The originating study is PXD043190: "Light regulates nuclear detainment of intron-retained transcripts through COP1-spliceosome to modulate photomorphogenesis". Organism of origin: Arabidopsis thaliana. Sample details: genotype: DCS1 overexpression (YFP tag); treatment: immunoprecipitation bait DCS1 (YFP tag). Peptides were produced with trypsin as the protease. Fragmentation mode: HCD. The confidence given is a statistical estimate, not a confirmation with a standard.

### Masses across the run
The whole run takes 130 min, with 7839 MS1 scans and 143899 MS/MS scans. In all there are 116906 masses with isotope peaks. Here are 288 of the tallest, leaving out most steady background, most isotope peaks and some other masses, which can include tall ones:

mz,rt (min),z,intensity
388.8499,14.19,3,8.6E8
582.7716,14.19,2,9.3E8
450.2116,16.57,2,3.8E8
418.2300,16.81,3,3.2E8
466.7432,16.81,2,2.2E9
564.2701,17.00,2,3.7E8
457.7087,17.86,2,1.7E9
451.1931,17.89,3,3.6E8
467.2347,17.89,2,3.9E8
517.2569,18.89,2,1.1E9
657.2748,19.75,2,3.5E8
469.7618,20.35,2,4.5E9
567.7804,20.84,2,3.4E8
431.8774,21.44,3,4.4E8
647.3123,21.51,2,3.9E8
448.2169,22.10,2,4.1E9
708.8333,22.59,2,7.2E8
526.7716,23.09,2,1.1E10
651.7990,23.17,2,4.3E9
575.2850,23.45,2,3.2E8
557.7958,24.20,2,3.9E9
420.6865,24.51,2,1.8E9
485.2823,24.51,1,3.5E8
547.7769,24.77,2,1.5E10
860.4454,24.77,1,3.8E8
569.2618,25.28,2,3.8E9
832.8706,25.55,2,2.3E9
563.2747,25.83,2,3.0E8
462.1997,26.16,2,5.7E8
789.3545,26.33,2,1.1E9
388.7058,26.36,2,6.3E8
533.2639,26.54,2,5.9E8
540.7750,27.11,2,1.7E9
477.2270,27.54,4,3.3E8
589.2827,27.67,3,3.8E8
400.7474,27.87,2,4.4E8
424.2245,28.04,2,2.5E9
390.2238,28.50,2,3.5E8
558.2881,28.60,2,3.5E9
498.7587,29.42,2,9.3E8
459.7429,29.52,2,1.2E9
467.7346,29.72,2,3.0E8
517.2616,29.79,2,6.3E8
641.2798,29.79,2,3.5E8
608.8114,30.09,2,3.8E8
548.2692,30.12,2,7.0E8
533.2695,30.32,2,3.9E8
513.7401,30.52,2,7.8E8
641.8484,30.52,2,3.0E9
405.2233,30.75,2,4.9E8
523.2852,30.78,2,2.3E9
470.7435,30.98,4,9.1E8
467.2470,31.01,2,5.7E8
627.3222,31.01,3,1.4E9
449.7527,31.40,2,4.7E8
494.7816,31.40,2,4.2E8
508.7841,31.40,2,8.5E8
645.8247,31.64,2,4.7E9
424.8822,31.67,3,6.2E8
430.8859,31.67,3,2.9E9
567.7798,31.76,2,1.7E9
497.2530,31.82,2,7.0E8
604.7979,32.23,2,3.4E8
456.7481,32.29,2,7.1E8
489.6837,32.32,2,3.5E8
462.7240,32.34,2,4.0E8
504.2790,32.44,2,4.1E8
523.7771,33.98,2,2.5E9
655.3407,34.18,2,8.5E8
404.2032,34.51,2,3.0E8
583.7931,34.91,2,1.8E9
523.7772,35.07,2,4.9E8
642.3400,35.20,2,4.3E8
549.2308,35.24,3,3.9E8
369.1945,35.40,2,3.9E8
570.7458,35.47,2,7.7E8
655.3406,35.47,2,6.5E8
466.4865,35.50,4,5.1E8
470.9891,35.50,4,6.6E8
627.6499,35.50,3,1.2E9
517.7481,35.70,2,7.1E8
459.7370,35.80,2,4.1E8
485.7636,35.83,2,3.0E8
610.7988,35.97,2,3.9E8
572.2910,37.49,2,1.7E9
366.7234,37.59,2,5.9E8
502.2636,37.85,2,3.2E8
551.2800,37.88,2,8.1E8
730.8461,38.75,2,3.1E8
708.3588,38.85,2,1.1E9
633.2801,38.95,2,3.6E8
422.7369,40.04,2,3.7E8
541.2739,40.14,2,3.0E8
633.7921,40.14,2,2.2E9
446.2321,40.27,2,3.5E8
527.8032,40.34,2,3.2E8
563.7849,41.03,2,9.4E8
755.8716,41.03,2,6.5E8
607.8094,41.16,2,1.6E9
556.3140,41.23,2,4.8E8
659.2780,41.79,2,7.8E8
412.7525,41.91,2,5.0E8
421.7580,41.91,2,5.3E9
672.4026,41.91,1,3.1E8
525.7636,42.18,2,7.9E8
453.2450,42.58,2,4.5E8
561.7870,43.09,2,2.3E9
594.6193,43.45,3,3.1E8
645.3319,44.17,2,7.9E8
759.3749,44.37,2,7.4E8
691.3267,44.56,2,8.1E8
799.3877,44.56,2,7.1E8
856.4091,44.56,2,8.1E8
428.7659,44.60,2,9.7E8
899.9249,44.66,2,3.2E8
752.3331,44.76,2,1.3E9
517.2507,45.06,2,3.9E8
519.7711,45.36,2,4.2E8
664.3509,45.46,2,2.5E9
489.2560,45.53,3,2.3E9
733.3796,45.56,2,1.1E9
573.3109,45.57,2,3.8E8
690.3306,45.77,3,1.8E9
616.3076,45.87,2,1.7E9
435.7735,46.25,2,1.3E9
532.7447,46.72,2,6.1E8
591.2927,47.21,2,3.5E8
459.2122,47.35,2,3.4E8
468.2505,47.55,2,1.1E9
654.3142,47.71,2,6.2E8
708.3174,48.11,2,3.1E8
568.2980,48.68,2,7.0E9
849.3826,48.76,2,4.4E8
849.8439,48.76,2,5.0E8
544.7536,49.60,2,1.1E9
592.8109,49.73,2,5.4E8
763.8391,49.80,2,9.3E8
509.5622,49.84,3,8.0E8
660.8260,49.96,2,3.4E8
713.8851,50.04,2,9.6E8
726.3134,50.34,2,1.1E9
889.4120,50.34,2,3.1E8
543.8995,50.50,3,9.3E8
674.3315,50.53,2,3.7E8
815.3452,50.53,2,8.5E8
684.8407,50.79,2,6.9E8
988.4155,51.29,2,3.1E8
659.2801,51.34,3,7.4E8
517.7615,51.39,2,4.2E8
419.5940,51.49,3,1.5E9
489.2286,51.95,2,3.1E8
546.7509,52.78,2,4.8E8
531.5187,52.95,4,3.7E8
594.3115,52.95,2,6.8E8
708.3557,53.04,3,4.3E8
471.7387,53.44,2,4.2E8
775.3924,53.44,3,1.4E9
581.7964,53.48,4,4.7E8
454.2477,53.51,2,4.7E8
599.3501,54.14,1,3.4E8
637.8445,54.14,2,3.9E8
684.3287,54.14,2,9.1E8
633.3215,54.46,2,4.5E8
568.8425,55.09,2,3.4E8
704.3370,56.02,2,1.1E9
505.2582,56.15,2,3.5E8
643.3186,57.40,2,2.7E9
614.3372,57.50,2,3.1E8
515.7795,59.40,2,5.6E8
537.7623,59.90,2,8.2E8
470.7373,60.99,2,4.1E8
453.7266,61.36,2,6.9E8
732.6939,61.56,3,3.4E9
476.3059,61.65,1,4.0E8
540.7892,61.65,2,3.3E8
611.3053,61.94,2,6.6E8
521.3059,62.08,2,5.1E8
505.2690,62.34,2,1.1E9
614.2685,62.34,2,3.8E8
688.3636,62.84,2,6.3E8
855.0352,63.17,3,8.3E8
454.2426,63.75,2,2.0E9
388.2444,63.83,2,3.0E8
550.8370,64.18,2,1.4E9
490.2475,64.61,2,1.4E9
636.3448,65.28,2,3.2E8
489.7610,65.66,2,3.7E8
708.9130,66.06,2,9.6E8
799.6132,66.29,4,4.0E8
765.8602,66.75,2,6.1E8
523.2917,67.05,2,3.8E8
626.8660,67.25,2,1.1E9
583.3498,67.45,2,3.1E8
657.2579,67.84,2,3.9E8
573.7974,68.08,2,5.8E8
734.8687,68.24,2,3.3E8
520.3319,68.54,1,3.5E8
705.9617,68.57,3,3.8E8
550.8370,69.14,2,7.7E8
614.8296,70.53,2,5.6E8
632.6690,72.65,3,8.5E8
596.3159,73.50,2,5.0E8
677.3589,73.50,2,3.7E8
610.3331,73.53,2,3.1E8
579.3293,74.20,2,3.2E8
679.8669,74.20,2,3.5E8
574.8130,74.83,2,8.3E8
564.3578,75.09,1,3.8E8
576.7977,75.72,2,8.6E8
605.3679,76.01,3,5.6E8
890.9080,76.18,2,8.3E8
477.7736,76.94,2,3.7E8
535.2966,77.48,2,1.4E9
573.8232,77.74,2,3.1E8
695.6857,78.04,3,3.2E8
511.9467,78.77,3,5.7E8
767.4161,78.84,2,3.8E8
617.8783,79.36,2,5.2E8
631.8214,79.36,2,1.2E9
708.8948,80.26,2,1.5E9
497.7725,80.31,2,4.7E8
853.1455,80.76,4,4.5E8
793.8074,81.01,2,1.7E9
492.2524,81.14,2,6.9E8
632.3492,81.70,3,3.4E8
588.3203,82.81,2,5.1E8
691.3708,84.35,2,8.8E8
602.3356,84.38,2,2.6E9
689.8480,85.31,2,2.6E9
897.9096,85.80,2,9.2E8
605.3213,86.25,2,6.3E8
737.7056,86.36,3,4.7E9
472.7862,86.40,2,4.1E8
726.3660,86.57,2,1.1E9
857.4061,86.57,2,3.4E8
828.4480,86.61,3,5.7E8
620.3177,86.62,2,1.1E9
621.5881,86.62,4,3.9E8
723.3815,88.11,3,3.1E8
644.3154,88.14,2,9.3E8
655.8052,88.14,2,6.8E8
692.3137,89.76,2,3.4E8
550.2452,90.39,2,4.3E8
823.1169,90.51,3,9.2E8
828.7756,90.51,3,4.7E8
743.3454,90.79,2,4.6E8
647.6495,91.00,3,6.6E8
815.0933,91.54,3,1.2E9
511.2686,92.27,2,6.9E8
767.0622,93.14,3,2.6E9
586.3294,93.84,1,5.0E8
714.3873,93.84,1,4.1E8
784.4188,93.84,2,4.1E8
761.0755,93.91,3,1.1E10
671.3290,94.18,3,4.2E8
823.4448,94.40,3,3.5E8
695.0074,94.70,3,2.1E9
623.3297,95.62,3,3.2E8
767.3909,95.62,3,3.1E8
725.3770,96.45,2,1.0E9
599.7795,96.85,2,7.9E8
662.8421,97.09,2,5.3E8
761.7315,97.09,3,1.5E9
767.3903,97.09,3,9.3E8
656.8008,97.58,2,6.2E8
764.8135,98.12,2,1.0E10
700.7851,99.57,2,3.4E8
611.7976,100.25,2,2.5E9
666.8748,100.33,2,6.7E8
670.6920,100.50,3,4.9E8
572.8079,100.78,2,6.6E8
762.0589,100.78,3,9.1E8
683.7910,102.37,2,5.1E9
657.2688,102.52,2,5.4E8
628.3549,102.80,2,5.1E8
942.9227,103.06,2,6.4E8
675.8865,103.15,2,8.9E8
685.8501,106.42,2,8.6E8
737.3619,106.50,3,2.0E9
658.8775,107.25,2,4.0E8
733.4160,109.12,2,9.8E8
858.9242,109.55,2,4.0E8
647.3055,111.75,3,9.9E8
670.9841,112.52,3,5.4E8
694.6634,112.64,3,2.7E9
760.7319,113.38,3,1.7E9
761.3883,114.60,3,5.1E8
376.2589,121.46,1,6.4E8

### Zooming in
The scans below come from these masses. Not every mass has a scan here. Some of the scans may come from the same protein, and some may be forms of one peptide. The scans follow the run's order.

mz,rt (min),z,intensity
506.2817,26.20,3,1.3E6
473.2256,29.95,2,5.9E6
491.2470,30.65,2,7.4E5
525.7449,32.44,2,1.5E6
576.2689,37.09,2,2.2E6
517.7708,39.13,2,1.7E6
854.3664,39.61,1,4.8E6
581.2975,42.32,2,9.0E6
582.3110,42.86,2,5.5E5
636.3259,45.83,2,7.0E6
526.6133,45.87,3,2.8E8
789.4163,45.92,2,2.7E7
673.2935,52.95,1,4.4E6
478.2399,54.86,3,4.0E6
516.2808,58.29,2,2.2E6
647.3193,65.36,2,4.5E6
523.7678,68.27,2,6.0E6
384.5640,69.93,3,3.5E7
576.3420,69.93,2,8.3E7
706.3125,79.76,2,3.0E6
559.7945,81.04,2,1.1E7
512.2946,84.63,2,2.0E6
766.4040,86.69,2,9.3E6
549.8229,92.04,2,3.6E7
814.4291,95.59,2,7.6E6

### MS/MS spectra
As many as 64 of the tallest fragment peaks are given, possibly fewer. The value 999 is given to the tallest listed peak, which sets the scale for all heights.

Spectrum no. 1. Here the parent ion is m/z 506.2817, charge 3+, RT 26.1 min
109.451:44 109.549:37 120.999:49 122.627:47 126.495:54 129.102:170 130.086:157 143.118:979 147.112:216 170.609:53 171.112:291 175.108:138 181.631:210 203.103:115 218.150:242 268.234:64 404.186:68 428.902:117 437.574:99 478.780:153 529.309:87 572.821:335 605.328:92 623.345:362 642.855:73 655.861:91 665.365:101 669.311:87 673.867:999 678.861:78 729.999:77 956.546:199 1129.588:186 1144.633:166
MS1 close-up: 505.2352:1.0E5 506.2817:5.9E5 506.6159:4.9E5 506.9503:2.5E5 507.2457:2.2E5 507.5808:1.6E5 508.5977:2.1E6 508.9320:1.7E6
Peptide candidates:
  AVTTSTPVRGETVAK - firm, 99%
From: Glyceraldehyde-3-phosphate dehydrogenase GAPB, chloroplastic (GAPB, P25857)
Labelled peaks:
m/z 673.87: y13++
m/z 143.12: a2
m/z 623.35: y12++
m/z 572.82: y11++
m/z 171.11: b2
m/z 218.15: y2
m/z 147.11: y1
m/z 956.55: y9
m/z 129.10: y1-H2O
m/z 1144.63: y11
m/z 130.09: y1-NH3
m/z 478.78: y9++
m/z 175.11: int. TT-CO
m/z 203.10: int. TT
m/z 665.37: y13-NH3++
m/z 529.31: y10++

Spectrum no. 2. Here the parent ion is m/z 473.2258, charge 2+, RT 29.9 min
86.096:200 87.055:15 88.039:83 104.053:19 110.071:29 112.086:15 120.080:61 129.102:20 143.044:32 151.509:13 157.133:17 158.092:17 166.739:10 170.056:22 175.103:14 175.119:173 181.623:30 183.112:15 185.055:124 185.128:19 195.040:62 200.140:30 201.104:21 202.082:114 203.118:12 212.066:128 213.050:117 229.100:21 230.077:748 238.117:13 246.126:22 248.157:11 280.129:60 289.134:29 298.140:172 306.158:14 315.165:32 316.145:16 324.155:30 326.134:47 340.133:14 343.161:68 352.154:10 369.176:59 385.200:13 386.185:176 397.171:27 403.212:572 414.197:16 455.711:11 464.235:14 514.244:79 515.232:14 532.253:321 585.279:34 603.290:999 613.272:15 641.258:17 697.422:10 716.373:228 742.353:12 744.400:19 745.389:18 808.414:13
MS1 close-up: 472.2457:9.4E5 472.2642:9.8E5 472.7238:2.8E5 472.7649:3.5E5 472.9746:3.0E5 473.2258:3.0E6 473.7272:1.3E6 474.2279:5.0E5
Peptide candidates:
  DNIAEPMR - firm, 99%
From: Signal recognition particle subunit SRP54, chloroplastic (FFC, P37107)
Labelled peaks:
m/z 603.29: y5
m/z 230.08: b2
m/z 403.21: y3
m/z 532.25: y4
m/z 716.37: y6
m/z 86.10: imm. L/I
m/z 386.19: y3-NH3
m/z 175.12: y1
m/z 298.14: int. AEP
m/z 212.07: b2-H2O
m/z 213.05: b2-NH3
m/z 202.08: a2
m/z 88.04: a1
m/z 514.24: y4-H2O
m/z 343.16: b3
m/z 280.13: int. AEP-H2O
m/z 326.13: b3-NH3
m/z 585.28: y5-H2O
m/z 315.17: a3
m/z 289.13: y2-NH3
m/z 397.17: b4-NH3
m/z 201.10: int. PM-CO
m/z 229.10: int. PM
m/z 104.05: imm. M
m/z 185.13: int. IA
m/z 157.13: int. IA-CO
m/z 158.09: y1-NH3
m/z 414.20: b4
m/z 112.09: imm. R-NH3
m/z 87.06: imm. N
m/z 306.16: y2
m/z 515.23: y4-NH3
m/z 385.20: y3-H2O

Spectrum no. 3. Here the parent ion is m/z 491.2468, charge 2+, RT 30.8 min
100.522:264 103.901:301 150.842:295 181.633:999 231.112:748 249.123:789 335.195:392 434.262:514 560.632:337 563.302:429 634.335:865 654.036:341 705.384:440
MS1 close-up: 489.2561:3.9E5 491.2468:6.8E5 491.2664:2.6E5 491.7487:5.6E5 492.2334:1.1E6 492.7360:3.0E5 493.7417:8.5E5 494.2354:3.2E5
Peptide candidates:
  EFAAEVSTK - firm, 99%
From: Uncharacterized protein T6L1.21 (T6L1.21, Q9CAA2)
Labelled peaks:
m/z 634.34: y6
m/z 249.12: a2
m/z 434.26: y4
m/z 705.38: y7
m/z 563.30: y5
m/z 335.20: y3

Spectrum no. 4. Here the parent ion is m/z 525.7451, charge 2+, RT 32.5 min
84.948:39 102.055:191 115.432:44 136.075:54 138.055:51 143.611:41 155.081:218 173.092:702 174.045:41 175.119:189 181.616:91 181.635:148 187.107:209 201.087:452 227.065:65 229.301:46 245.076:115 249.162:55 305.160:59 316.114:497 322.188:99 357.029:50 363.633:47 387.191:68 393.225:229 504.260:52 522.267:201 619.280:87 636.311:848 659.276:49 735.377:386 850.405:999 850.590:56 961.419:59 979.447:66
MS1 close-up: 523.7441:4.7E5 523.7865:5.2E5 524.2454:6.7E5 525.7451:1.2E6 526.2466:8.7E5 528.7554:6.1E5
Peptide candidates:
  AEDVNEAFR - firm, 99%
From: Glyceraldehyde-3-phosphate dehydrogenase GAPB, chloroplastic (GAPB, P25857)
Labelled peaks:
m/z 850.41: y7
m/z 636.31: y5
m/z 173.09: a2
m/z 316.11: b3
m/z 201.09: b2
m/z 735.38: y6
m/z 393.23: y3
m/z 522.27: y4
m/z 102.06: imm. E
m/z 175.12: y1
m/z 245.08: int. ED
m/z 322.19: y2
m/z 619.28: y5-NH3
m/z 979.45: y8
m/z 227.07: int. ED-H2O
m/z 305.16: y2-NH3
m/z 504.26: y4-H2O

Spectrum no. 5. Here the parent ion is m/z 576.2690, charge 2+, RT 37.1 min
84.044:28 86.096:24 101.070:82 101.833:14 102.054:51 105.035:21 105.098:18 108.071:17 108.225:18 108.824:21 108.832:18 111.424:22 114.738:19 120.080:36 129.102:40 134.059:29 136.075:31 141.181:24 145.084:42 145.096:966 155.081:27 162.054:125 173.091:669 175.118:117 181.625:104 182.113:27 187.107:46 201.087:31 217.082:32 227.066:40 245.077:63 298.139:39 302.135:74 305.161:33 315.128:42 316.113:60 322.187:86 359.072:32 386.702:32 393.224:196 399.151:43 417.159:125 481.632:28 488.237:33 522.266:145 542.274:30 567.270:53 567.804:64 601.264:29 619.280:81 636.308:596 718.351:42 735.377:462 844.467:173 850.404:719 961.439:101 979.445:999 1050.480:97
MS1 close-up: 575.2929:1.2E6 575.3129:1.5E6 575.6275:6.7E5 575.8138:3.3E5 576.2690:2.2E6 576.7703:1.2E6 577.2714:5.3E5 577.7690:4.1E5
Against scan 4, this peptide measures about 101.05 Da heavier. The peaks in common include that scan's y1, y2, y3, y4, y5, y6, y7 and y8. Shifted by that mass: that scan's b2 to 302.14 (b3 here), b3 to 417.16 (b4 here).
Peptide candidates:
  TAEDVNEAFR - firm, 99%
From: Glyceraldehyde-3-phosphate dehydrogenase GAPB, chloroplastic (GAPB, P25857)
Labelled peaks:
m/z 979.45: y8
m/z 145.10: a2
m/z 850.40: y7
m/z 173.09: b2
m/z 636.31: y5
m/z 735.38: y6
m/z 393.22: y3
m/z 522.27: y4
m/z 417.16: b4
m/z 175.12: y1
m/z 961.44: y8-H2O
m/z 1050.48: y9
m/z 322.19: y2
m/z 619.28: y5-NH3
m/z 302.14: b3
m/z 245.08: int. ED
m/z 316.11: int. AED
m/z 102.05: imm. E
m/z 399.15: b4-H2O
m/z 315.13: int. NEA
m/z 718.35: y6-NH3
m/z 227.07: int. ED-H2O
m/z 120.08: imm. F
m/z 305.16: y2-NH3
m/z 217.08: int. ED-CO
m/z 201.09: int. AE
m/z 84.04: imm. E-H2O
m/z 155.08: b2-H2O

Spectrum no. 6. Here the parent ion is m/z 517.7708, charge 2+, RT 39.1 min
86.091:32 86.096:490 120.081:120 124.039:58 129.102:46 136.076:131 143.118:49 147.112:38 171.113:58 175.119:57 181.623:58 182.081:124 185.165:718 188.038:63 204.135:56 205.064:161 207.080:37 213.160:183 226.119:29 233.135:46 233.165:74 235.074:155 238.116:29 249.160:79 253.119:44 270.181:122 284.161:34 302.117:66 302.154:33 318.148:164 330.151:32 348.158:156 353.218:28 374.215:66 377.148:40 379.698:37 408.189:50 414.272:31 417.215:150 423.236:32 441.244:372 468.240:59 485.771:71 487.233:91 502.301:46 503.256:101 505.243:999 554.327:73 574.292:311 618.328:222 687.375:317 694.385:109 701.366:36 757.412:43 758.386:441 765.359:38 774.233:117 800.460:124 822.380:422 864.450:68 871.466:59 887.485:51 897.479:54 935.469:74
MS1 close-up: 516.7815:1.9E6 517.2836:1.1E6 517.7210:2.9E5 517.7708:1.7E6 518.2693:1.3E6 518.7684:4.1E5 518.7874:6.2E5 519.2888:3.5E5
Peptide candidates:
  VLGM[Oxidation]IPGM[Oxidation]GK - firm, 99%
From: Signal recognition particle subunit SRP54, chloroplastic (FFC, P37107)
Labelled peaks:
m/z 505.24: y5
m/z 185.17: a2
m/z 86.10: imm. L/I
m/z 758.39: y8-CH4SO
m/z 822.38: y8
m/z 441.24: y5-CH4SO
m/z 618.33: y6
m/z 213.16: b2
m/z 318.15: int. LGM[Oxidation]
m/z 205.06: int. GM[Oxidation]
m/z 417.22: b4
m/z 270.18: b3
m/z 935.47: y9
m/z 554.33: y6-CH4SO
m/z 485.77: prec-CH4SO++
m/z 302.12: int. PGM[Oxidation]
m/z 468.24: y9++
m/z 871.47: y9-CH4SO
m/z 171.11: int. LG
m/z 204.14: y2
m/z 408.19: y4
m/z 143.12: int. LG-CO
m/z 129.10: y1-H2O
m/z 765.36: y7
m/z 147.11: y1
m/z 701.37: y7-CH4SO
m/z 353.22: b4-CH4SO

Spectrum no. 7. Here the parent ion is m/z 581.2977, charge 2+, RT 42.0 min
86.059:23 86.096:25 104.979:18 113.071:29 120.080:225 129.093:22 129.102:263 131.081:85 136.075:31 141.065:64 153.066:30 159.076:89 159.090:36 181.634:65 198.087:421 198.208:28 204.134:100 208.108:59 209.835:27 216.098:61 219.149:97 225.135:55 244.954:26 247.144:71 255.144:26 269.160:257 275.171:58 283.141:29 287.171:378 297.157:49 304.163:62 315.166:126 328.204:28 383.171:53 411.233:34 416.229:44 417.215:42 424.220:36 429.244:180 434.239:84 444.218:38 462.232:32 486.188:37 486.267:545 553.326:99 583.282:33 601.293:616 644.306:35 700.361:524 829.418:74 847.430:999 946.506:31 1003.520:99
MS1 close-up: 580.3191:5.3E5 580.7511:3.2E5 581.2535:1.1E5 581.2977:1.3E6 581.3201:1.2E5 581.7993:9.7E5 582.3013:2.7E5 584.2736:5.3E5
Peptide candidates:
  GTGVFVDGPGAGK - firm, 99%
From: Glyceraldehyde-3-phosphate dehydrogenase GAPB, chloroplastic (GAPB, P25857)
Labelled peaks:
m/z 847.43: y9
m/z 601.29: y7
m/z 486.27: y6
m/z 700.36: y8
m/z 198.09: b3-H2O
m/z 287.17: a4
m/z 129.10: y1-H2O
m/z 120.08: imm. F
m/z 429.24: y5
m/z 315.17: b4
m/z 204.13: y2
m/z 1003.52: y11
m/z 219.15: int. VF-CO
m/z 159.08: b2
m/z 131.08: a2
m/z 434.24: a5
m/z 829.42: y9-H2O
m/z 247.14: int. VF
m/z 141.07: b2-H2O
m/z 304.16: int. GVF
m/z 216.10: b3
m/z 275.17: y3
m/z 297.16: b4-H2O
m/z 424.22: y9++
m/z 583.28: y7-H2O
m/z 462.23: b5
m/z 946.51: y10
m/z 283.14: int. GPGA

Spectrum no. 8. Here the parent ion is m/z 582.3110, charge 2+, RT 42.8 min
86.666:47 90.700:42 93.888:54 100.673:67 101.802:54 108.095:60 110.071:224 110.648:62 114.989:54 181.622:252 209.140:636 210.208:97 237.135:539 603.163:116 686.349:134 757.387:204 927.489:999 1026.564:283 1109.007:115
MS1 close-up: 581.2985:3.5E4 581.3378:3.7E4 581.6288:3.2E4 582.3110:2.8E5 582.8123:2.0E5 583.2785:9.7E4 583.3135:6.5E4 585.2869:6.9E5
Peptide candidates:
  HVGLAPDLEGR - good, 90%
From: Protein SEH1 (SEH1, Q93VR9)
Labelled peaks:
m/z 927.49: y9
m/z 209.14: a2
m/z 237.14: b2
m/z 1026.56: y10
m/z 110.07: imm. H
m/z 757.39: y7
m/z 686.35: y6

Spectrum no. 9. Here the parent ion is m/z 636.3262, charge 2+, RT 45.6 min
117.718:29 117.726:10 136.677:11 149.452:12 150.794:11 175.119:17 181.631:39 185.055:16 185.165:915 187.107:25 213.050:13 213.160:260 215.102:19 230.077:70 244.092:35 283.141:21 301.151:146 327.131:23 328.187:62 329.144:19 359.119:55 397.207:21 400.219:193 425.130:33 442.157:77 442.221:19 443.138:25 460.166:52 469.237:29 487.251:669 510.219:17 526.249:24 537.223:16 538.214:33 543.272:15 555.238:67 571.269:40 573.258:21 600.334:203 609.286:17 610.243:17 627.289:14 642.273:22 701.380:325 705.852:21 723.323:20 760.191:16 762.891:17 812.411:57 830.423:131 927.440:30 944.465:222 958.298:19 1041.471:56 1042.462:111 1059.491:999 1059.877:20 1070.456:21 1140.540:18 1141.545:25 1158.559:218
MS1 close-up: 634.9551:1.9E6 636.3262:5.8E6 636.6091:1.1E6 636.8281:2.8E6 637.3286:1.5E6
Peptide candidates:
  IVDNETISVD[Dehydrated]GK - good, 90%
From: Glyceraldehyde-3-phosphate dehydrogenase GAPB, chloroplastic (GAPB, P25857)
Labelled peaks:
m/z 1059.49: y10
m/z 185.17: a2
m/z 487.25: y5
m/z 701.38: y7
m/z 213.16: b2
m/z 944.47: y9
m/z 1158.56: y11
m/z 600.33: y6
m/z 400.22: y4
m/z 301.15: y3
m/z 830.42: y8
m/z 1042.46: y10-NH3
m/z 230.08: int. DN
m/z 328.19: b3
m/z 812.41: y8-H2O
m/z 1041.47: y10-H2O
m/z 359.12: int. DNE
m/z 460.17: int. DNET
m/z 571.27: b5
m/z 244.09: int. NE
m/z 927.44: y9-NH3
m/z 469.24: y5-H2O
m/z 1141.55: y11-NH3
m/z 187.11: y2-NH3
m/z 397.21: int. ISVD[Dehydrated]
m/z 283.14: y3-H2O
m/z 215.10: int. VD
m/z 329.14: int. VDN
m/z 1140.54: y11-H2O
m/z 543.27: a5

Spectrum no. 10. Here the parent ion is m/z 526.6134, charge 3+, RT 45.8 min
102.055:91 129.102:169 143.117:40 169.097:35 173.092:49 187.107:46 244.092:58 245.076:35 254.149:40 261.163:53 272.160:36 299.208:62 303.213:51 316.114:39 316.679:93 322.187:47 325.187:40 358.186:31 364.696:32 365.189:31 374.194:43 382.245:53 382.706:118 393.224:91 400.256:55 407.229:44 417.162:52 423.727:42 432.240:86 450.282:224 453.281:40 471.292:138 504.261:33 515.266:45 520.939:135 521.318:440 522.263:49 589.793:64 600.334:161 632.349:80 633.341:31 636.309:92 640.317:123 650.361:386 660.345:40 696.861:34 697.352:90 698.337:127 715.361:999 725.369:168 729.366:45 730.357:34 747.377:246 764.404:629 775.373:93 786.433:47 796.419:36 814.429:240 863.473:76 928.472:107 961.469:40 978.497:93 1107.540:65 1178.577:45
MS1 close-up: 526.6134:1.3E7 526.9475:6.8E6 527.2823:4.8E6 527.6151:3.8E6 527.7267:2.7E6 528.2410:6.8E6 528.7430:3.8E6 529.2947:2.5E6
Peptide candidates:
  KGLTAEDVNEAFRK - firm, 99%
From: Glyceraldehyde-3-phosphate dehydrogenase GAPB, chloroplastic (GAPB, P25857)
Labelled peaks:
m/z 715.36: b7
m/z 764.40: y6
m/z 521.32: y4
m/z 650.36: y5
m/z 747.38: y6-NH3
m/z 814.43: b8
m/z 450.28: y3
m/z 129.10: y1-H2O
m/z 725.37: y13++
m/z 600.33: b6
m/z 471.29: b5
m/z 520.94: prec-NH3+++
m/z 698.34: b7-NH3
m/z 640.32: y11++
m/z 382.71: y6++
m/z 928.47: b9
m/z 978.50: y8
m/z 316.68: y5-H2O++
m/z 102.06: imm. E
m/z 697.35: b7-H2O
m/z 432.24: y7++
m/z 632.35: y5-H2O
m/z 863.47: y7
m/z 1107.54: y9
m/z 589.79: y10++
m/z 299.21: b3
m/z 244.09: int. NE
m/z 400.26: b4
m/z 382.25: b4-H2O
m/z 261.16: y4++
m/z 417.16: int. TAED
m/z 303.21: y2
m/z 173.09: int. TA
m/z 786.43: a8
m/z 1178.58: y10
m/z 374.19: y6-NH3++
m/z 423.73: y7-NH3++
m/z 961.47: y8-NH3
m/z 453.28: b5-H2O
m/z 254.15: int. GLT-H2O
m/z 316.11: int. AED
m/z 796.42: b8-H2O
m/z 272.16: int. GLT
m/z 245.08: int. ED
m/z 169.10: b2-NH3
m/z 696.86: y12++
m/z 633.34: y5-NH3
m/z 358.19: b7++

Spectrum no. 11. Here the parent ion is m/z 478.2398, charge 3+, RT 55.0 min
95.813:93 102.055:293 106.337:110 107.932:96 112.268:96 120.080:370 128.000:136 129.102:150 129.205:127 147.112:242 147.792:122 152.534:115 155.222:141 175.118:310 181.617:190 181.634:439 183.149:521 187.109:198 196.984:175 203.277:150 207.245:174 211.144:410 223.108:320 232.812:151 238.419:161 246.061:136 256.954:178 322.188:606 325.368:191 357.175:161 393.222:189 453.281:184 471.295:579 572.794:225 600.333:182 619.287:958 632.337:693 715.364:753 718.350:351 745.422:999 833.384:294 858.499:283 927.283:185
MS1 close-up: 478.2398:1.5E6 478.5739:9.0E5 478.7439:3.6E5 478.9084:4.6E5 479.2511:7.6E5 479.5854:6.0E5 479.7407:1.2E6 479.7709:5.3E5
Compared with scan 10, this peptide measures about 145.12 Da lighter. Recurring here: that scan's b5, b6 and b7. Moved by the same mass: scan 10's y6 to 619.29 (y5 here), y7 to 718.35 (y6 here), y8 to 833.38 (y7 here).
Peptide candidates:
  KGLTAEDVN[Ammonia-loss]EAFR - fair, 75%
From: Glyceraldehyde-3-phosphate dehydrogenase GAPB, chloroplastic (GAPB, P25857), if the peptide is right
Labelled peaks:
m/z 619.29: y5
m/z 715.36: b7
m/z 322.19: y2
m/z 471.30: b5
m/z 120.08: imm. F
m/z 718.35: y6
m/z 175.12: y1
m/z 833.38: y7
m/z 102.06: imm. E
m/z 393.22: y3
m/z 453.28: b5-H2O
m/z 600.33: b6

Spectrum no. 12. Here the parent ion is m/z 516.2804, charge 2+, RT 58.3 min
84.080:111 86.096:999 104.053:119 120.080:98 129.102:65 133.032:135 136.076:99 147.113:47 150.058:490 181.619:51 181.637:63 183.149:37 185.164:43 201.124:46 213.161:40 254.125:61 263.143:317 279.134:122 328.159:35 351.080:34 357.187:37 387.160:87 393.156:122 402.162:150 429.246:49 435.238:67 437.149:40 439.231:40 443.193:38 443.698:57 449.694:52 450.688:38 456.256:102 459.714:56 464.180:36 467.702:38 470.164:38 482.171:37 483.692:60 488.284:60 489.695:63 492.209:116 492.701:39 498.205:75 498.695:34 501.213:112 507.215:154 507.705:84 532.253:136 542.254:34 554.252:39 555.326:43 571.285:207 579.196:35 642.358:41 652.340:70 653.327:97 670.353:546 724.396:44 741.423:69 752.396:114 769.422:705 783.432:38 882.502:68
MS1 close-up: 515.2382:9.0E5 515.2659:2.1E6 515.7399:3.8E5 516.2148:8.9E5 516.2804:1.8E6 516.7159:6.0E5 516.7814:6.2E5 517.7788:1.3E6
Peptide candidates:
  KNNVDVVIM - firm, 99%
From: Signal recognition particle subunit SRP54, chloroplastic (FFC, P37107)
Labelled peaks:
m/z 86.10: imm. L/I
m/z 769.42: b7
m/z 670.35: b6
m/z 150.06: y1
m/z 263.14: y2
m/z 571.29: b5
m/z 104.05: imm. M
m/z 752.40: b7-NH3
m/z 84.08: imm. K-NH3
m/z 456.26: b4
m/z 653.33: b6-NH3
m/z 652.34: b6-H2O
m/z 741.42: a7
m/z 882.50: b8
m/z 185.16: int. VI-CO
m/z 642.36: a6
m/z 213.16: int. VI
m/z 439.23: b4-NH3
m/z 554.25: b5-NH3
m/z 357.19: b3
m/z 328.16: int. NNV

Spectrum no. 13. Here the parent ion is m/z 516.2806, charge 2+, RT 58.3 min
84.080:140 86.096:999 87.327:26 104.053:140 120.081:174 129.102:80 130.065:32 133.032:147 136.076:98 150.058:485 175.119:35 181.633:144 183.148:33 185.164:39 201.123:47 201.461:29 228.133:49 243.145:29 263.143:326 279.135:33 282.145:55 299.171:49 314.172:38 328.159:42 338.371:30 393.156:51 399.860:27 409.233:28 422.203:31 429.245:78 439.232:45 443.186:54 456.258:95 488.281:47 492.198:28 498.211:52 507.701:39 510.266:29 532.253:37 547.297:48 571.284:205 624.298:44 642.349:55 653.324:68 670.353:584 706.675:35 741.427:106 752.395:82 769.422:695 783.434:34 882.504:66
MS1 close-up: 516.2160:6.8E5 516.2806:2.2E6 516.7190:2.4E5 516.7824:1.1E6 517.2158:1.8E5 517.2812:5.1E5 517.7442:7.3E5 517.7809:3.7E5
The same precursor as scan 12 and at about the same time. Shared peaks include that scan's b4, b5, b6, b7, b8, y1 and y2.
Peptide candidates:
  KNNVDVVIM - firm, 99%
From: Signal recognition particle subunit SRP54, chloroplastic (FFC, P37107)
Labelled peaks:
m/z 86.10: imm. L/I
m/z 769.42: b7
m/z 670.35: b6
m/z 150.06: y1
m/z 263.14: y2
m/z 571.28: b5
m/z 84.08: imm. K-NH3
m/z 104.05: imm. M
m/z 741.43: a7
m/z 456.26: b4
m/z 752.40: b7-NH3
m/z 653.32: b6-NH3
m/z 882.50: b8
m/z 443.19: int. NNVD
m/z 439.23: b4-NH3
m/z 328.16: int. NNV
m/z 314.17: int. VDV
m/z 243.15: b2

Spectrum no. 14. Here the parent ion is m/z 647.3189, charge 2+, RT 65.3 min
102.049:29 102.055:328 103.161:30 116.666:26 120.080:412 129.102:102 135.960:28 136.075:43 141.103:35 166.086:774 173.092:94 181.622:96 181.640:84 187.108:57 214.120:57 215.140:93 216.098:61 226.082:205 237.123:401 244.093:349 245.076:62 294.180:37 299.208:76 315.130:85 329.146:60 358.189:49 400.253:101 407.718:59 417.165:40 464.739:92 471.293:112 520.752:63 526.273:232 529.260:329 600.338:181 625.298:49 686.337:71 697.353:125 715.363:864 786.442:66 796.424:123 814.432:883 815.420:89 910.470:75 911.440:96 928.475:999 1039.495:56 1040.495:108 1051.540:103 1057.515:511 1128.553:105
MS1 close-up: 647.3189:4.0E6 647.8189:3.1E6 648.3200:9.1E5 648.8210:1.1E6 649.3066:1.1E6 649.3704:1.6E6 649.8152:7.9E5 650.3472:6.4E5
Against scan 10, this peptide measures about 284.20 Da lighter. The peaks in common include that scan's b3, b4, b5, b6, b7, b7++, b8 and b9. Moved by the same mass: scan 10's y3 to 166.09 (y1 here), y4 to 237.12 (y2 here).
Peptide candidates:
  KGLTAEDVNEAF - firm, 99%
From: Glyceraldehyde-3-phosphate dehydrogenase GAPB, chloroplastic (GAPB, P25857)
Labelled peaks:
m/z 928.48: b9
m/z 814.43: b8
m/z 715.36: b7
m/z 166.09: y1
m/z 1057.52: b10
m/z 120.08: imm. F
m/z 237.12: y2
m/z 244.09: int. NE
m/z 529.26: b10++
m/z 102.06: imm. E
m/z 226.08: int. NE-H2O
m/z 600.34: b6
m/z 697.35: b7-H2O
m/z 796.42: b8-H2O
m/z 471.29: b5
m/z 1040.50: b10-NH3
m/z 1128.55: b11
m/z 400.25: b4
m/z 911.44: b9-NH3
m/z 173.09: int. TA
m/z 215.14: int. LT
m/z 464.74: b9++
m/z 315.13: int. NEA
m/z 299.21: b3
m/z 910.47: b9-H2O
m/z 520.75: b10-NH3++
m/z 245.08: int. ED
m/z 216.10: int. NE-CO
m/z 329.15: int. DVN
m/z 407.72: b8++
m/z 214.12: int. VN
m/z 1039.50: b10-H2O
m/z 358.19: b7++

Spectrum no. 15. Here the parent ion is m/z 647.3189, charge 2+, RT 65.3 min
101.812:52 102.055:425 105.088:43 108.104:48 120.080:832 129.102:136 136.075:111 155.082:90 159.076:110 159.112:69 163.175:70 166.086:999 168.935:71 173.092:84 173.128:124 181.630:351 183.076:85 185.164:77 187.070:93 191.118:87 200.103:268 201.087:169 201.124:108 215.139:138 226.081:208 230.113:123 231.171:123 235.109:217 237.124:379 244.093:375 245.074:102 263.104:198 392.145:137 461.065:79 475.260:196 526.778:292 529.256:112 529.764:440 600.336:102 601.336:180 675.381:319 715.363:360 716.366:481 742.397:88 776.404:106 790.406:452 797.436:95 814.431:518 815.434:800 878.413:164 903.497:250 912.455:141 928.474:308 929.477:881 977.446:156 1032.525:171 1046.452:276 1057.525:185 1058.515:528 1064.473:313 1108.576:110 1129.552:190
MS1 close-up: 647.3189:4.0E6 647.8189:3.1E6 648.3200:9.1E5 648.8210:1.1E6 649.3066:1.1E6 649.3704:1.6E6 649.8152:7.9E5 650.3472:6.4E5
The same precursor as scan 14 and at about the same time. The peaks in common include that scan's b6, b7, b8, b9, b10, y1 and y2.
Peptide candidates:
  KGLTAEDVNEAF - firm, 99%
From: Glyceraldehyde-3-phosphate dehydrogenase GAPB, chloroplastic (GAPB, P25857)
Labelled peaks:
m/z 166.09: y1
m/z 120.08: imm. F
m/z 814.43: b8
m/z 102.06: imm. E
m/z 237.12: y2
m/z 715.36: b7
m/z 928.47: b9
m/z 1057.53: b10
m/z 600.34: b6

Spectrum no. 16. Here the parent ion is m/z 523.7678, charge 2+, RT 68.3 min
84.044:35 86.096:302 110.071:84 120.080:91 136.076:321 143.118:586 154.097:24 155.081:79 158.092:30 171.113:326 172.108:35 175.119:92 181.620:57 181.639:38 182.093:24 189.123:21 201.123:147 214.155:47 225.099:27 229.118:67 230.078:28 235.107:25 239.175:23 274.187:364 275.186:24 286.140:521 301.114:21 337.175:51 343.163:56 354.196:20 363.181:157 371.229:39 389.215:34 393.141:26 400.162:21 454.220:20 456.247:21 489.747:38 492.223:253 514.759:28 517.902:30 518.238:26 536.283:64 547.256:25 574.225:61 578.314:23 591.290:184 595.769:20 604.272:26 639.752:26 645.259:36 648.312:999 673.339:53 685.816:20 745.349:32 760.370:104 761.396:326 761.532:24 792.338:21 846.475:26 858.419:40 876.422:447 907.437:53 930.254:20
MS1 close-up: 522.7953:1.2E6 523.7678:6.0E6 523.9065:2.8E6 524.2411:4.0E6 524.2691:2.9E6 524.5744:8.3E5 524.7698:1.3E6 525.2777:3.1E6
Peptide candidates:
  GLDLGVEGMR - firm, 99%
From: Peptidyl-prolyl cis-trans isomerase FKBP16-4, chloroplastic (FKBP16-4, Q9SR70)
Labelled peaks:
m/z 648.31: y6
m/z 143.12: a2
m/z 286.14: b3
m/z 876.42: y8
m/z 171.11: b2
m/z 761.40: y7
m/z 86.10: imm. L/I
m/z 492.22: y4
m/z 591.29: y5
m/z 363.18: y3
m/z 201.12: int. LD-CO
m/z 175.12: y1
m/z 229.12: int. LD
m/z 343.16: int. GVEG
m/z 858.42: y8-H2O
m/z 84.04: imm. E-H2O
m/z 158.09: y1-NH3
m/z 514.76: prec-H2O++
m/z 456.25: b5
Another precursor seems to contribute: QAYNDAFSHFDVR/3 at m/z 523.91, with y2 274.19, y3 389.22, y4 536.28, y5 673.34, y6 760.37, y7 907.44

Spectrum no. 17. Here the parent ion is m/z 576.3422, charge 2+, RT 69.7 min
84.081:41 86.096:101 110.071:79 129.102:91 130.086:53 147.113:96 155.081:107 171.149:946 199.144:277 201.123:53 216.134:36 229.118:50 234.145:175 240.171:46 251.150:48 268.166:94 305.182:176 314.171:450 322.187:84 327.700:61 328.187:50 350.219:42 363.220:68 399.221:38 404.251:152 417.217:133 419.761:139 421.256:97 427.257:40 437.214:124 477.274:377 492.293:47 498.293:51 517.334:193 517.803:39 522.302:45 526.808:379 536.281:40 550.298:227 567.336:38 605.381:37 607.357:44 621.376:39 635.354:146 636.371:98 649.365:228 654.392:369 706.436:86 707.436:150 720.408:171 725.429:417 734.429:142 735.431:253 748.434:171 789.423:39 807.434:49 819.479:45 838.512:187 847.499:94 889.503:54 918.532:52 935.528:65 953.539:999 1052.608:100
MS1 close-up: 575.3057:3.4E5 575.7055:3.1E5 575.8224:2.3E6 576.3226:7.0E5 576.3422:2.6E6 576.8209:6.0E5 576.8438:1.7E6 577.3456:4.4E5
Peptide candidates:
  VVDLAHLVASK - firm, 99%
From: Glyceraldehyde-3-phosphate dehydrogenase GAPB, chloroplastic (GAPB, P25857)
Labelled peaks:
m/z 953.54: y9
m/z 171.15: a2
m/z 314.17: b3
m/z 725.43: y7
m/z 526.81: y10++
m/z 477.27: y9++
m/z 654.39: y6
m/z 199.14: b2
m/z 517.33: y5
m/z 838.51: y8
m/z 305.18: y3
m/z 234.15: y2
m/z 748.43: b7
m/z 404.25: y4
m/z 635.35: b6
m/z 419.76: y8++
m/z 437.21: int. DLAH
m/z 86.10: imm. L/I
m/z 1052.61: y10
m/z 421.26: int. AHLV
m/z 147.11: y1
m/z 847.50: b8
m/z 129.10: y1-H2O
m/z 322.19: int. LAH
m/z 110.07: imm. H
m/z 363.22: y7++
m/z 935.53: y9-H2O
m/z 327.70: y6++
m/z 130.09: y1-NH3
m/z 201.12: int. DL-CO
m/z 918.53: b9
m/z 498.29: b5
m/z 328.19: int. VDL
m/z 229.12: int. DL
m/z 251.15: int. HL
m/z 607.36: a6
m/z 350.22: int. HLV
m/z 84.08: imm. K-NH3
m/z 427.26: b4
m/z 517.80: y10-H2O++
m/z 399.22: int. VDLA
m/z 567.34: prec-H2O++
m/z 216.13: y2-H2O

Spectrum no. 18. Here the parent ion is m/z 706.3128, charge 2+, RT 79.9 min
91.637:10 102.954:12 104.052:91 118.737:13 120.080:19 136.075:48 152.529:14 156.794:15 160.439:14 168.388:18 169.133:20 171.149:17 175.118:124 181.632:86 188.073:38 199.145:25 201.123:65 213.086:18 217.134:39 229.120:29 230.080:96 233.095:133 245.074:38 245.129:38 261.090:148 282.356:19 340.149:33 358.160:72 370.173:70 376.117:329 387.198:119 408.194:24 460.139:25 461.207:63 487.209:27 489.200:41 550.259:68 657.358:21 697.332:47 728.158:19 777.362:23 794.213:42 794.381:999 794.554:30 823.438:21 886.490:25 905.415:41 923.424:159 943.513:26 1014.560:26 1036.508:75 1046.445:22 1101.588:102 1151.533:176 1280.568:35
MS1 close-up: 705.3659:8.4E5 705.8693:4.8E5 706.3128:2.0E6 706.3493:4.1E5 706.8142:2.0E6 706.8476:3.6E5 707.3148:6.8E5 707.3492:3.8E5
Peptide candidates:
  MEDLEPFYPDR - firm, 99%
From: Signal recognition particle subunit SRP54, chloroplastic (FFC, P37107)
Labelled peaks:
m/z 794.38: y6
m/z 376.12: b3
m/z 1151.53: y9
m/z 923.42: y7
m/z 261.09: b2
m/z 233.10: a2
m/z 175.12: y1
m/z 387.20: y3
m/z 104.05: imm. M
m/z 1036.51: y8
m/z 358.16: int. EDL
m/z 370.17: y3-NH3
m/z 550.26: y4
m/z 201.12: int. DL-CO
m/z 461.21: a4
m/z 136.08: imm. Y
m/z 697.33: y5
m/z 489.20: b4
m/z 905.42: y7-H2O
m/z 217.13: int. PF-CO
m/z 245.07: int. ED
m/z 245.13: int. PF
m/z 1280.57: y10
m/z 340.15: int. EDL-H2O
m/z 229.12: int. DL
m/z 408.19: int. PFY
m/z 777.36: y6-NH3
m/z 120.08: imm. F
m/z 213.09: int. PD

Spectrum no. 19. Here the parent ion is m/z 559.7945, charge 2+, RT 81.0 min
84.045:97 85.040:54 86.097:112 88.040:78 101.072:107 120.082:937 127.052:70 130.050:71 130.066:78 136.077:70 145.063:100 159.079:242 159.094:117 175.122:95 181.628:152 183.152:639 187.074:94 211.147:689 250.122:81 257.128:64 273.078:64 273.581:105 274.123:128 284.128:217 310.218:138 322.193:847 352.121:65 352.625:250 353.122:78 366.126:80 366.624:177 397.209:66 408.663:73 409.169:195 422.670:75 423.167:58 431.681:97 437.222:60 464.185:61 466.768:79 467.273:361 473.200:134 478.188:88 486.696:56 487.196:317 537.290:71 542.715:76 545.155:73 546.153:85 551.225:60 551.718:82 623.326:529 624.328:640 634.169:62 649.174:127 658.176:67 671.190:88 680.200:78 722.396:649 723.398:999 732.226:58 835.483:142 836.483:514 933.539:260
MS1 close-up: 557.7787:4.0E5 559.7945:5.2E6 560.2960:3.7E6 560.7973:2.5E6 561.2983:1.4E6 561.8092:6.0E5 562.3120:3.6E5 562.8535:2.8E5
Peptide candidates:
  DAPLVSVDFR - firm, 99%
From: Glyceraldehyde-3-phosphate dehydrogenase GAPB, chloroplastic (GAPB, P25857)
Labelled peaks:
m/z 120.08: imm. F
m/z 322.19: y2
m/z 722.40: y6
m/z 623.33: y5
m/z 159.08: a2
m/z 284.13: b3
m/z 835.48: y7
m/z 310.22: int. PLV
m/z 86.10: imm. L/I
m/z 175.12: y1
m/z 187.07: b2
m/z 466.77: y8++
m/z 88.04: a1
m/z 397.21: b4
m/z 437.22: y3

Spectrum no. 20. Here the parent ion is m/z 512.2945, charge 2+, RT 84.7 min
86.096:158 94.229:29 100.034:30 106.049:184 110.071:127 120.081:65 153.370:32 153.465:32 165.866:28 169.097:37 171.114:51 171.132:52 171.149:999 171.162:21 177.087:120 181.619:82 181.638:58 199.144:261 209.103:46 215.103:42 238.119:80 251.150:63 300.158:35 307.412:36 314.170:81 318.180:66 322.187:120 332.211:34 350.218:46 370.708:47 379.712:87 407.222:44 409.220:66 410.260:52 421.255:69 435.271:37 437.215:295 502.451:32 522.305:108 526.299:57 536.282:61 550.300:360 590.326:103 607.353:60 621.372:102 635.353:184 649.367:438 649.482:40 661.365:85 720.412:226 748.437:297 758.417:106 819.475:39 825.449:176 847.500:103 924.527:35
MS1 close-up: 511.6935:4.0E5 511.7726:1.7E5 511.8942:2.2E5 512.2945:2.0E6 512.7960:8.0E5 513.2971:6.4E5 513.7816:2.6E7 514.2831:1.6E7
Relative to scan 17, the neutral mass is about 128.10 Da lighter. Recurring here: that scan's b2, b3, b6, b7 and b8. Shifted by that mass: scan 17's y2 to 106.05 (y1 here), y3 to 177.09 (y2 here), y6 to 526.30 (y5 here), y9 to 825.45 (y8 here), y10 to 924.53 (y9 here).
Peptide candidates:
  VVDLAHLVAS - firm, 99%
From: Glyceraldehyde-3-phosphate dehydrogenase GAPB, chloroplastic (GAPB, P25857)
Labelled peaks:
m/z 171.15: a2
m/z 748.44: b7
m/z 437.22: int. DLAH
m/z 199.14: b2
m/z 635.35: b6
m/z 106.05: y1
m/z 825.45: y8
m/z 86.10: imm. L/I
m/z 110.07: imm. H
m/z 322.19: int. LAH
m/z 177.09: y2
m/z 847.50: b8
m/z 314.17: b3
m/z 421.26: int. AHLV
m/z 318.18: b6++
m/z 251.15: int. HL
m/z 607.35: a6
m/z 526.30: y5
m/z 171.11: int. VA
m/z 209.10: int. AH
m/z 350.22: int. HLV
m/z 215.10: int. VD
m/z 435.27: int. LAHL
m/z 300.16: int. DLA
m/z 924.53: y9

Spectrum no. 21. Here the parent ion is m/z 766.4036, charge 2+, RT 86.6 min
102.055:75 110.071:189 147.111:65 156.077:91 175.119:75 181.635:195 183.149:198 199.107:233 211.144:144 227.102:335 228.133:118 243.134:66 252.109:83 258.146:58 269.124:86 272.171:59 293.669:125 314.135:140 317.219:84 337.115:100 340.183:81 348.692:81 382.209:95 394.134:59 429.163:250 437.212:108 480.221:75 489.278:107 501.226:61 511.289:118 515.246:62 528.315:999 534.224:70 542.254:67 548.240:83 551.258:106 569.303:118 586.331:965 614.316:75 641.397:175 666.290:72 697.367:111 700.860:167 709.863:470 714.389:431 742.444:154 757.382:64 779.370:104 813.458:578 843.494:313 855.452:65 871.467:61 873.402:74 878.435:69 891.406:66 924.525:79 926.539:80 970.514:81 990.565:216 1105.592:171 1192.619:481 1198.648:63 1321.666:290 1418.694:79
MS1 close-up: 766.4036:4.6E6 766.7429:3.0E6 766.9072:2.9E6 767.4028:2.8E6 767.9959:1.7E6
Peptide candidates:
  LPESDFTTLPNGLK - firm, 99%
From: Peptidyl-prolyl cis-trans isomerase FKBP16-4, chloroplastic (FKBP16-4, Q9SR70)
Labelled peaks:
m/z 528.32: y5
m/z 1192.62: y11
m/z 709.86: y13++
m/z 227.10: int. PE
m/z 843.49: y8
m/z 1321.67: y12
m/z 429.16: int. PESD
m/z 199.11: int. PE-CO
m/z 990.57: y9
m/z 183.15: a2
m/z 641.40: y6
m/z 1105.59: y10
m/z 700.86: y13-H2O++
m/z 742.44: y7
m/z 211.14: b2
m/z 314.14: int. PES
m/z 511.29: y5-NH3
m/z 382.21: int. LPNG
m/z 269.12: int. PNG
m/z 317.22: y3
m/z 340.18: b3
m/z 1418.69: y13
m/z 102.06: imm. E
m/z 873.40: b8-H2O
m/z 542.25: b5
m/z 891.41: b8
m/z 147.11: y1

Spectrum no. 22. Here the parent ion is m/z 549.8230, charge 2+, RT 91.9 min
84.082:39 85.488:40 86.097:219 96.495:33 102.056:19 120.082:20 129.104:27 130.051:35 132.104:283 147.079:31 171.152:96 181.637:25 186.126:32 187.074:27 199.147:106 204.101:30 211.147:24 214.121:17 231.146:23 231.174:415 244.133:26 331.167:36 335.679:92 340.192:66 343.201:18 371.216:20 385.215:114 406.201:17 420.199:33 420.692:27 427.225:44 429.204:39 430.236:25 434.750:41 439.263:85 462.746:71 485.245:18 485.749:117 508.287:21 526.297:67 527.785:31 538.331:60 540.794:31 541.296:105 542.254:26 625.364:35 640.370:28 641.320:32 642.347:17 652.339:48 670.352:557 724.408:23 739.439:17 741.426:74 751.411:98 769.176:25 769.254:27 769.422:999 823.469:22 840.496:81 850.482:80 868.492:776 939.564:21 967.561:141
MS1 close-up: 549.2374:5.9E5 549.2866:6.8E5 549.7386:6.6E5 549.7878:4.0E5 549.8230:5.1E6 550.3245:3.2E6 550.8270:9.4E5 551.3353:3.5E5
Peptide candidates:
  KDSPLEVVVL - firm, 99%
From: Glyceraldehyde-3-phosphate dehydrogenase GAPB, chloroplastic (GAPB, P25857)
Labelled peaks:
m/z 769.42: b7
m/z 868.49: b8
m/z 670.35: b6
m/z 231.17: y2
m/z 132.10: y1
m/z 86.10: imm. L/I
m/z 967.56: b9
m/z 385.22: b7++
m/z 199.15: int. VV
m/z 751.41: b7-H2O
m/z 171.15: int. VV-CO
m/z 335.68: b6++
m/z 439.26: int. PLEV
m/z 840.50: a8
m/z 850.48: b8-H2O
m/z 741.43: a7
m/z 340.19: int. PLE
m/z 538.33: int. PLEVV
m/z 652.34: b6-H2O
m/z 427.23: int. SPLE
m/z 434.75: b8++
m/z 84.08: imm. K-NH3
m/z 331.17: b3
m/z 244.13: b2
m/z 211.15: int. PL
m/z 939.56: a9
m/z 102.06: imm. E

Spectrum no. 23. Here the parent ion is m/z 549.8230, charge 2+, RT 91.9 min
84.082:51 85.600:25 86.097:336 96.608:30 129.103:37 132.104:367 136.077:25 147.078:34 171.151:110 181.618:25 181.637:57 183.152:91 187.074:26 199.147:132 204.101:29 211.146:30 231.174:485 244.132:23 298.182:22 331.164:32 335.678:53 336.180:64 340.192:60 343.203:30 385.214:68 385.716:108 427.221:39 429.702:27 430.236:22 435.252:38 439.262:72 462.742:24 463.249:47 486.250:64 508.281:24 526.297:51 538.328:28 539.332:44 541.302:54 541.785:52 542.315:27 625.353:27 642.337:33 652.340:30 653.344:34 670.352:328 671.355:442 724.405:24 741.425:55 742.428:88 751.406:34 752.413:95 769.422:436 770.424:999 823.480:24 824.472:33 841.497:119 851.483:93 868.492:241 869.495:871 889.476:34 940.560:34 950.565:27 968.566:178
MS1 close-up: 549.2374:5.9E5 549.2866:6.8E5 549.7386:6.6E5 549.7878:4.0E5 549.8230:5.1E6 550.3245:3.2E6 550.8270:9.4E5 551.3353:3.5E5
The same precursor as scan 22 and at about the same time. Recurring here: that scan's b3, b6, b6++, b7, b7++, b8, y1 and y2.
Peptide candidates:
  KDSPLEVVVL - firm, 99%
From: Glyceraldehyde-3-phosphate dehydrogenase GAPB, chloroplastic (GAPB, P25857)
Labelled peaks:
m/z 231.17: y2
m/z 769.42: b7
m/z 132.10: y1
m/z 86.10: imm. L/I
m/z 670.35: b6
m/z 868.49: b8
m/z 439.26: int. PLEV
m/z 385.21: b7++
m/z 340.19: int. PLE
m/z 741.43: a7
m/z 541.30: b5
m/z 335.68: b6++
m/z 84.08: imm. K-NH3
m/z 427.22: int. SPLE
m/z 751.41: b7-H2O
m/z 331.16: b3
m/z 652.34: b6-H2O
m/z 538.33: int. PLEVV
m/z 244.13: b2
m/z 298.18: int. SPL

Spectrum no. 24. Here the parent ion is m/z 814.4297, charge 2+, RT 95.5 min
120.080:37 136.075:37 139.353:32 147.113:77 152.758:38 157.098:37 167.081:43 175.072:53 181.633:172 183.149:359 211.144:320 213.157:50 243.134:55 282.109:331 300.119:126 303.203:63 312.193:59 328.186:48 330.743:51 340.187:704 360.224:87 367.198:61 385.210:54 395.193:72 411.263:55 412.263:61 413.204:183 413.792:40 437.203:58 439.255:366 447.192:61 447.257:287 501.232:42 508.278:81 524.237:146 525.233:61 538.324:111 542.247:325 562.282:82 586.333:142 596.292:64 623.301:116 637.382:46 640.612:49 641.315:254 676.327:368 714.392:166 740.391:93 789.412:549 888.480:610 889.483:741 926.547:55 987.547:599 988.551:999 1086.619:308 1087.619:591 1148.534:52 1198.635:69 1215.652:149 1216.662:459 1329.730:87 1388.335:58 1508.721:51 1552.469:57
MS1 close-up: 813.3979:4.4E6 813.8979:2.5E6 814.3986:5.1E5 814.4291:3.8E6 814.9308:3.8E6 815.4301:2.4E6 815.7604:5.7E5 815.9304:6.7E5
Peptide candidates:
  DSPLEVVVLNDSGGVK - firm, 99%
From: Glyceraldehyde-3-phosphate dehydrogenase GAPB, chloroplastic (GAPB, P25857)
Labelled peaks:
m/z 340.19: int. PLE
m/z 888.48: y9
m/z 987.55: y10
m/z 789.41: y8
m/z 676.33: y7
m/z 439.26: int. PLEV
m/z 183.15: int. PL-CO
m/z 282.11: b3-H2O
m/z 542.25: b5
m/z 211.14: int. PL
m/z 1086.62: y11
m/z 447.26: y5
m/z 641.32: b6
m/z 413.20: b4
m/z 1215.65: y12
m/z 524.24: b5-H2O
m/z 300.12: b3
m/z 623.30: b6-H2O
m/z 538.32: int. PLEVV
m/z 740.39: b7
m/z 360.22: y4
m/z 562.28: y6
m/z 147.11: y1
m/z 395.19: b4-H2O
m/z 1198.64: y12-NH3
m/z 303.20: y3
m/z 243.13: int. LE
m/z 385.21: a4
m/z 175.07: a2
m/z 328.19: int. EVV
m/z 157.10: int. GV

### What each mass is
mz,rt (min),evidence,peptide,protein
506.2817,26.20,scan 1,AVTTSTPVRGETVAK,GAPB
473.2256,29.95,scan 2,DNIAEPMR,FFC
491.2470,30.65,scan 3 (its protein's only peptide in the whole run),EFAAEVSTK,T6L1.21 (rests on one peptide)
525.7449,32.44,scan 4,AEDVNEAFR,GAPB
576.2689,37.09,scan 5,TAEDVNEAFR,GAPB
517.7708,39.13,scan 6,VLGM[Oxidation]IPGM[Oxidation]GK,FFC
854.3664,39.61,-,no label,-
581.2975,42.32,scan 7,GTGVFVDGPGAGK,GAPB
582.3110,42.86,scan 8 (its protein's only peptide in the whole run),HVGLAPDLEGR,SEH1 (rests on one peptide)
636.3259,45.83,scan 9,IVDNETISVD[Dehydrated]GK,GAPB
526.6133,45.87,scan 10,KGLTAEDVNEAFRK,GAPB
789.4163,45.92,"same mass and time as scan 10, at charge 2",KGLTAEDVNEAFRK,GAPB
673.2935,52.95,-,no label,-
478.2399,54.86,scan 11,KGLTAEDVN[Ammonia-loss]EAFR (uncertain),"GAPB, if the peptide is right"
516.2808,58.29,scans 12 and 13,KNNVDVVIM,FFC
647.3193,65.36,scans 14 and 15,KGLTAEDVNEAF,GAPB
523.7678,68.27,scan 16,GLDLGVEGMR,FKBP16-4
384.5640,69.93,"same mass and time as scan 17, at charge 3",VVDLAHLVASK,GAPB
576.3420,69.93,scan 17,VVDLAHLVASK,GAPB
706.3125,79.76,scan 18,MEDLEPFYPDR,FFC
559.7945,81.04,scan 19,DAPLVSVDFR,GAPB
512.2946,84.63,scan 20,VVDLAHLVAS,GAPB
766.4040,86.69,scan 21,LPESDFTTLPNGLK,FKBP16-4
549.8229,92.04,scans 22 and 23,KDSPLEVVVL,GAPB
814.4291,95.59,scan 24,DSPLEVVVLNDSGGVK,GAPB

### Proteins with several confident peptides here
- Scans 1, 4, 5, 7, 9, 10, 14, 15, 17, 19, 20, 22, 23 and 24: 12 peptides of Glyceraldehyde-3-phosphate dehydrogenase GAPB, chloroplastic (GAPB, P25857). These scans cover residues 67-81, 104-120, 141-152, 178-190, 334-347, 361-370 and 407-417 of its 447 residues. Scan 11 may belong here too.
- Scans 2, 6, 12, 13 and 18: 4 peptides of Signal recognition particle subunit SRP54, chloroplastic (FFC, P37107). These scans cover residues 101-108, 256-264, 354-364 and 424-433 of its 564 residues.
- Scans 16 and 21: 2 peptides of Peptidyl-prolyl cis-trans isomerase FKBP16-4, chloroplastic (FKBP16-4, Q9SR70). These scans cover residues 95-108 and 169-178 of its 230 residues.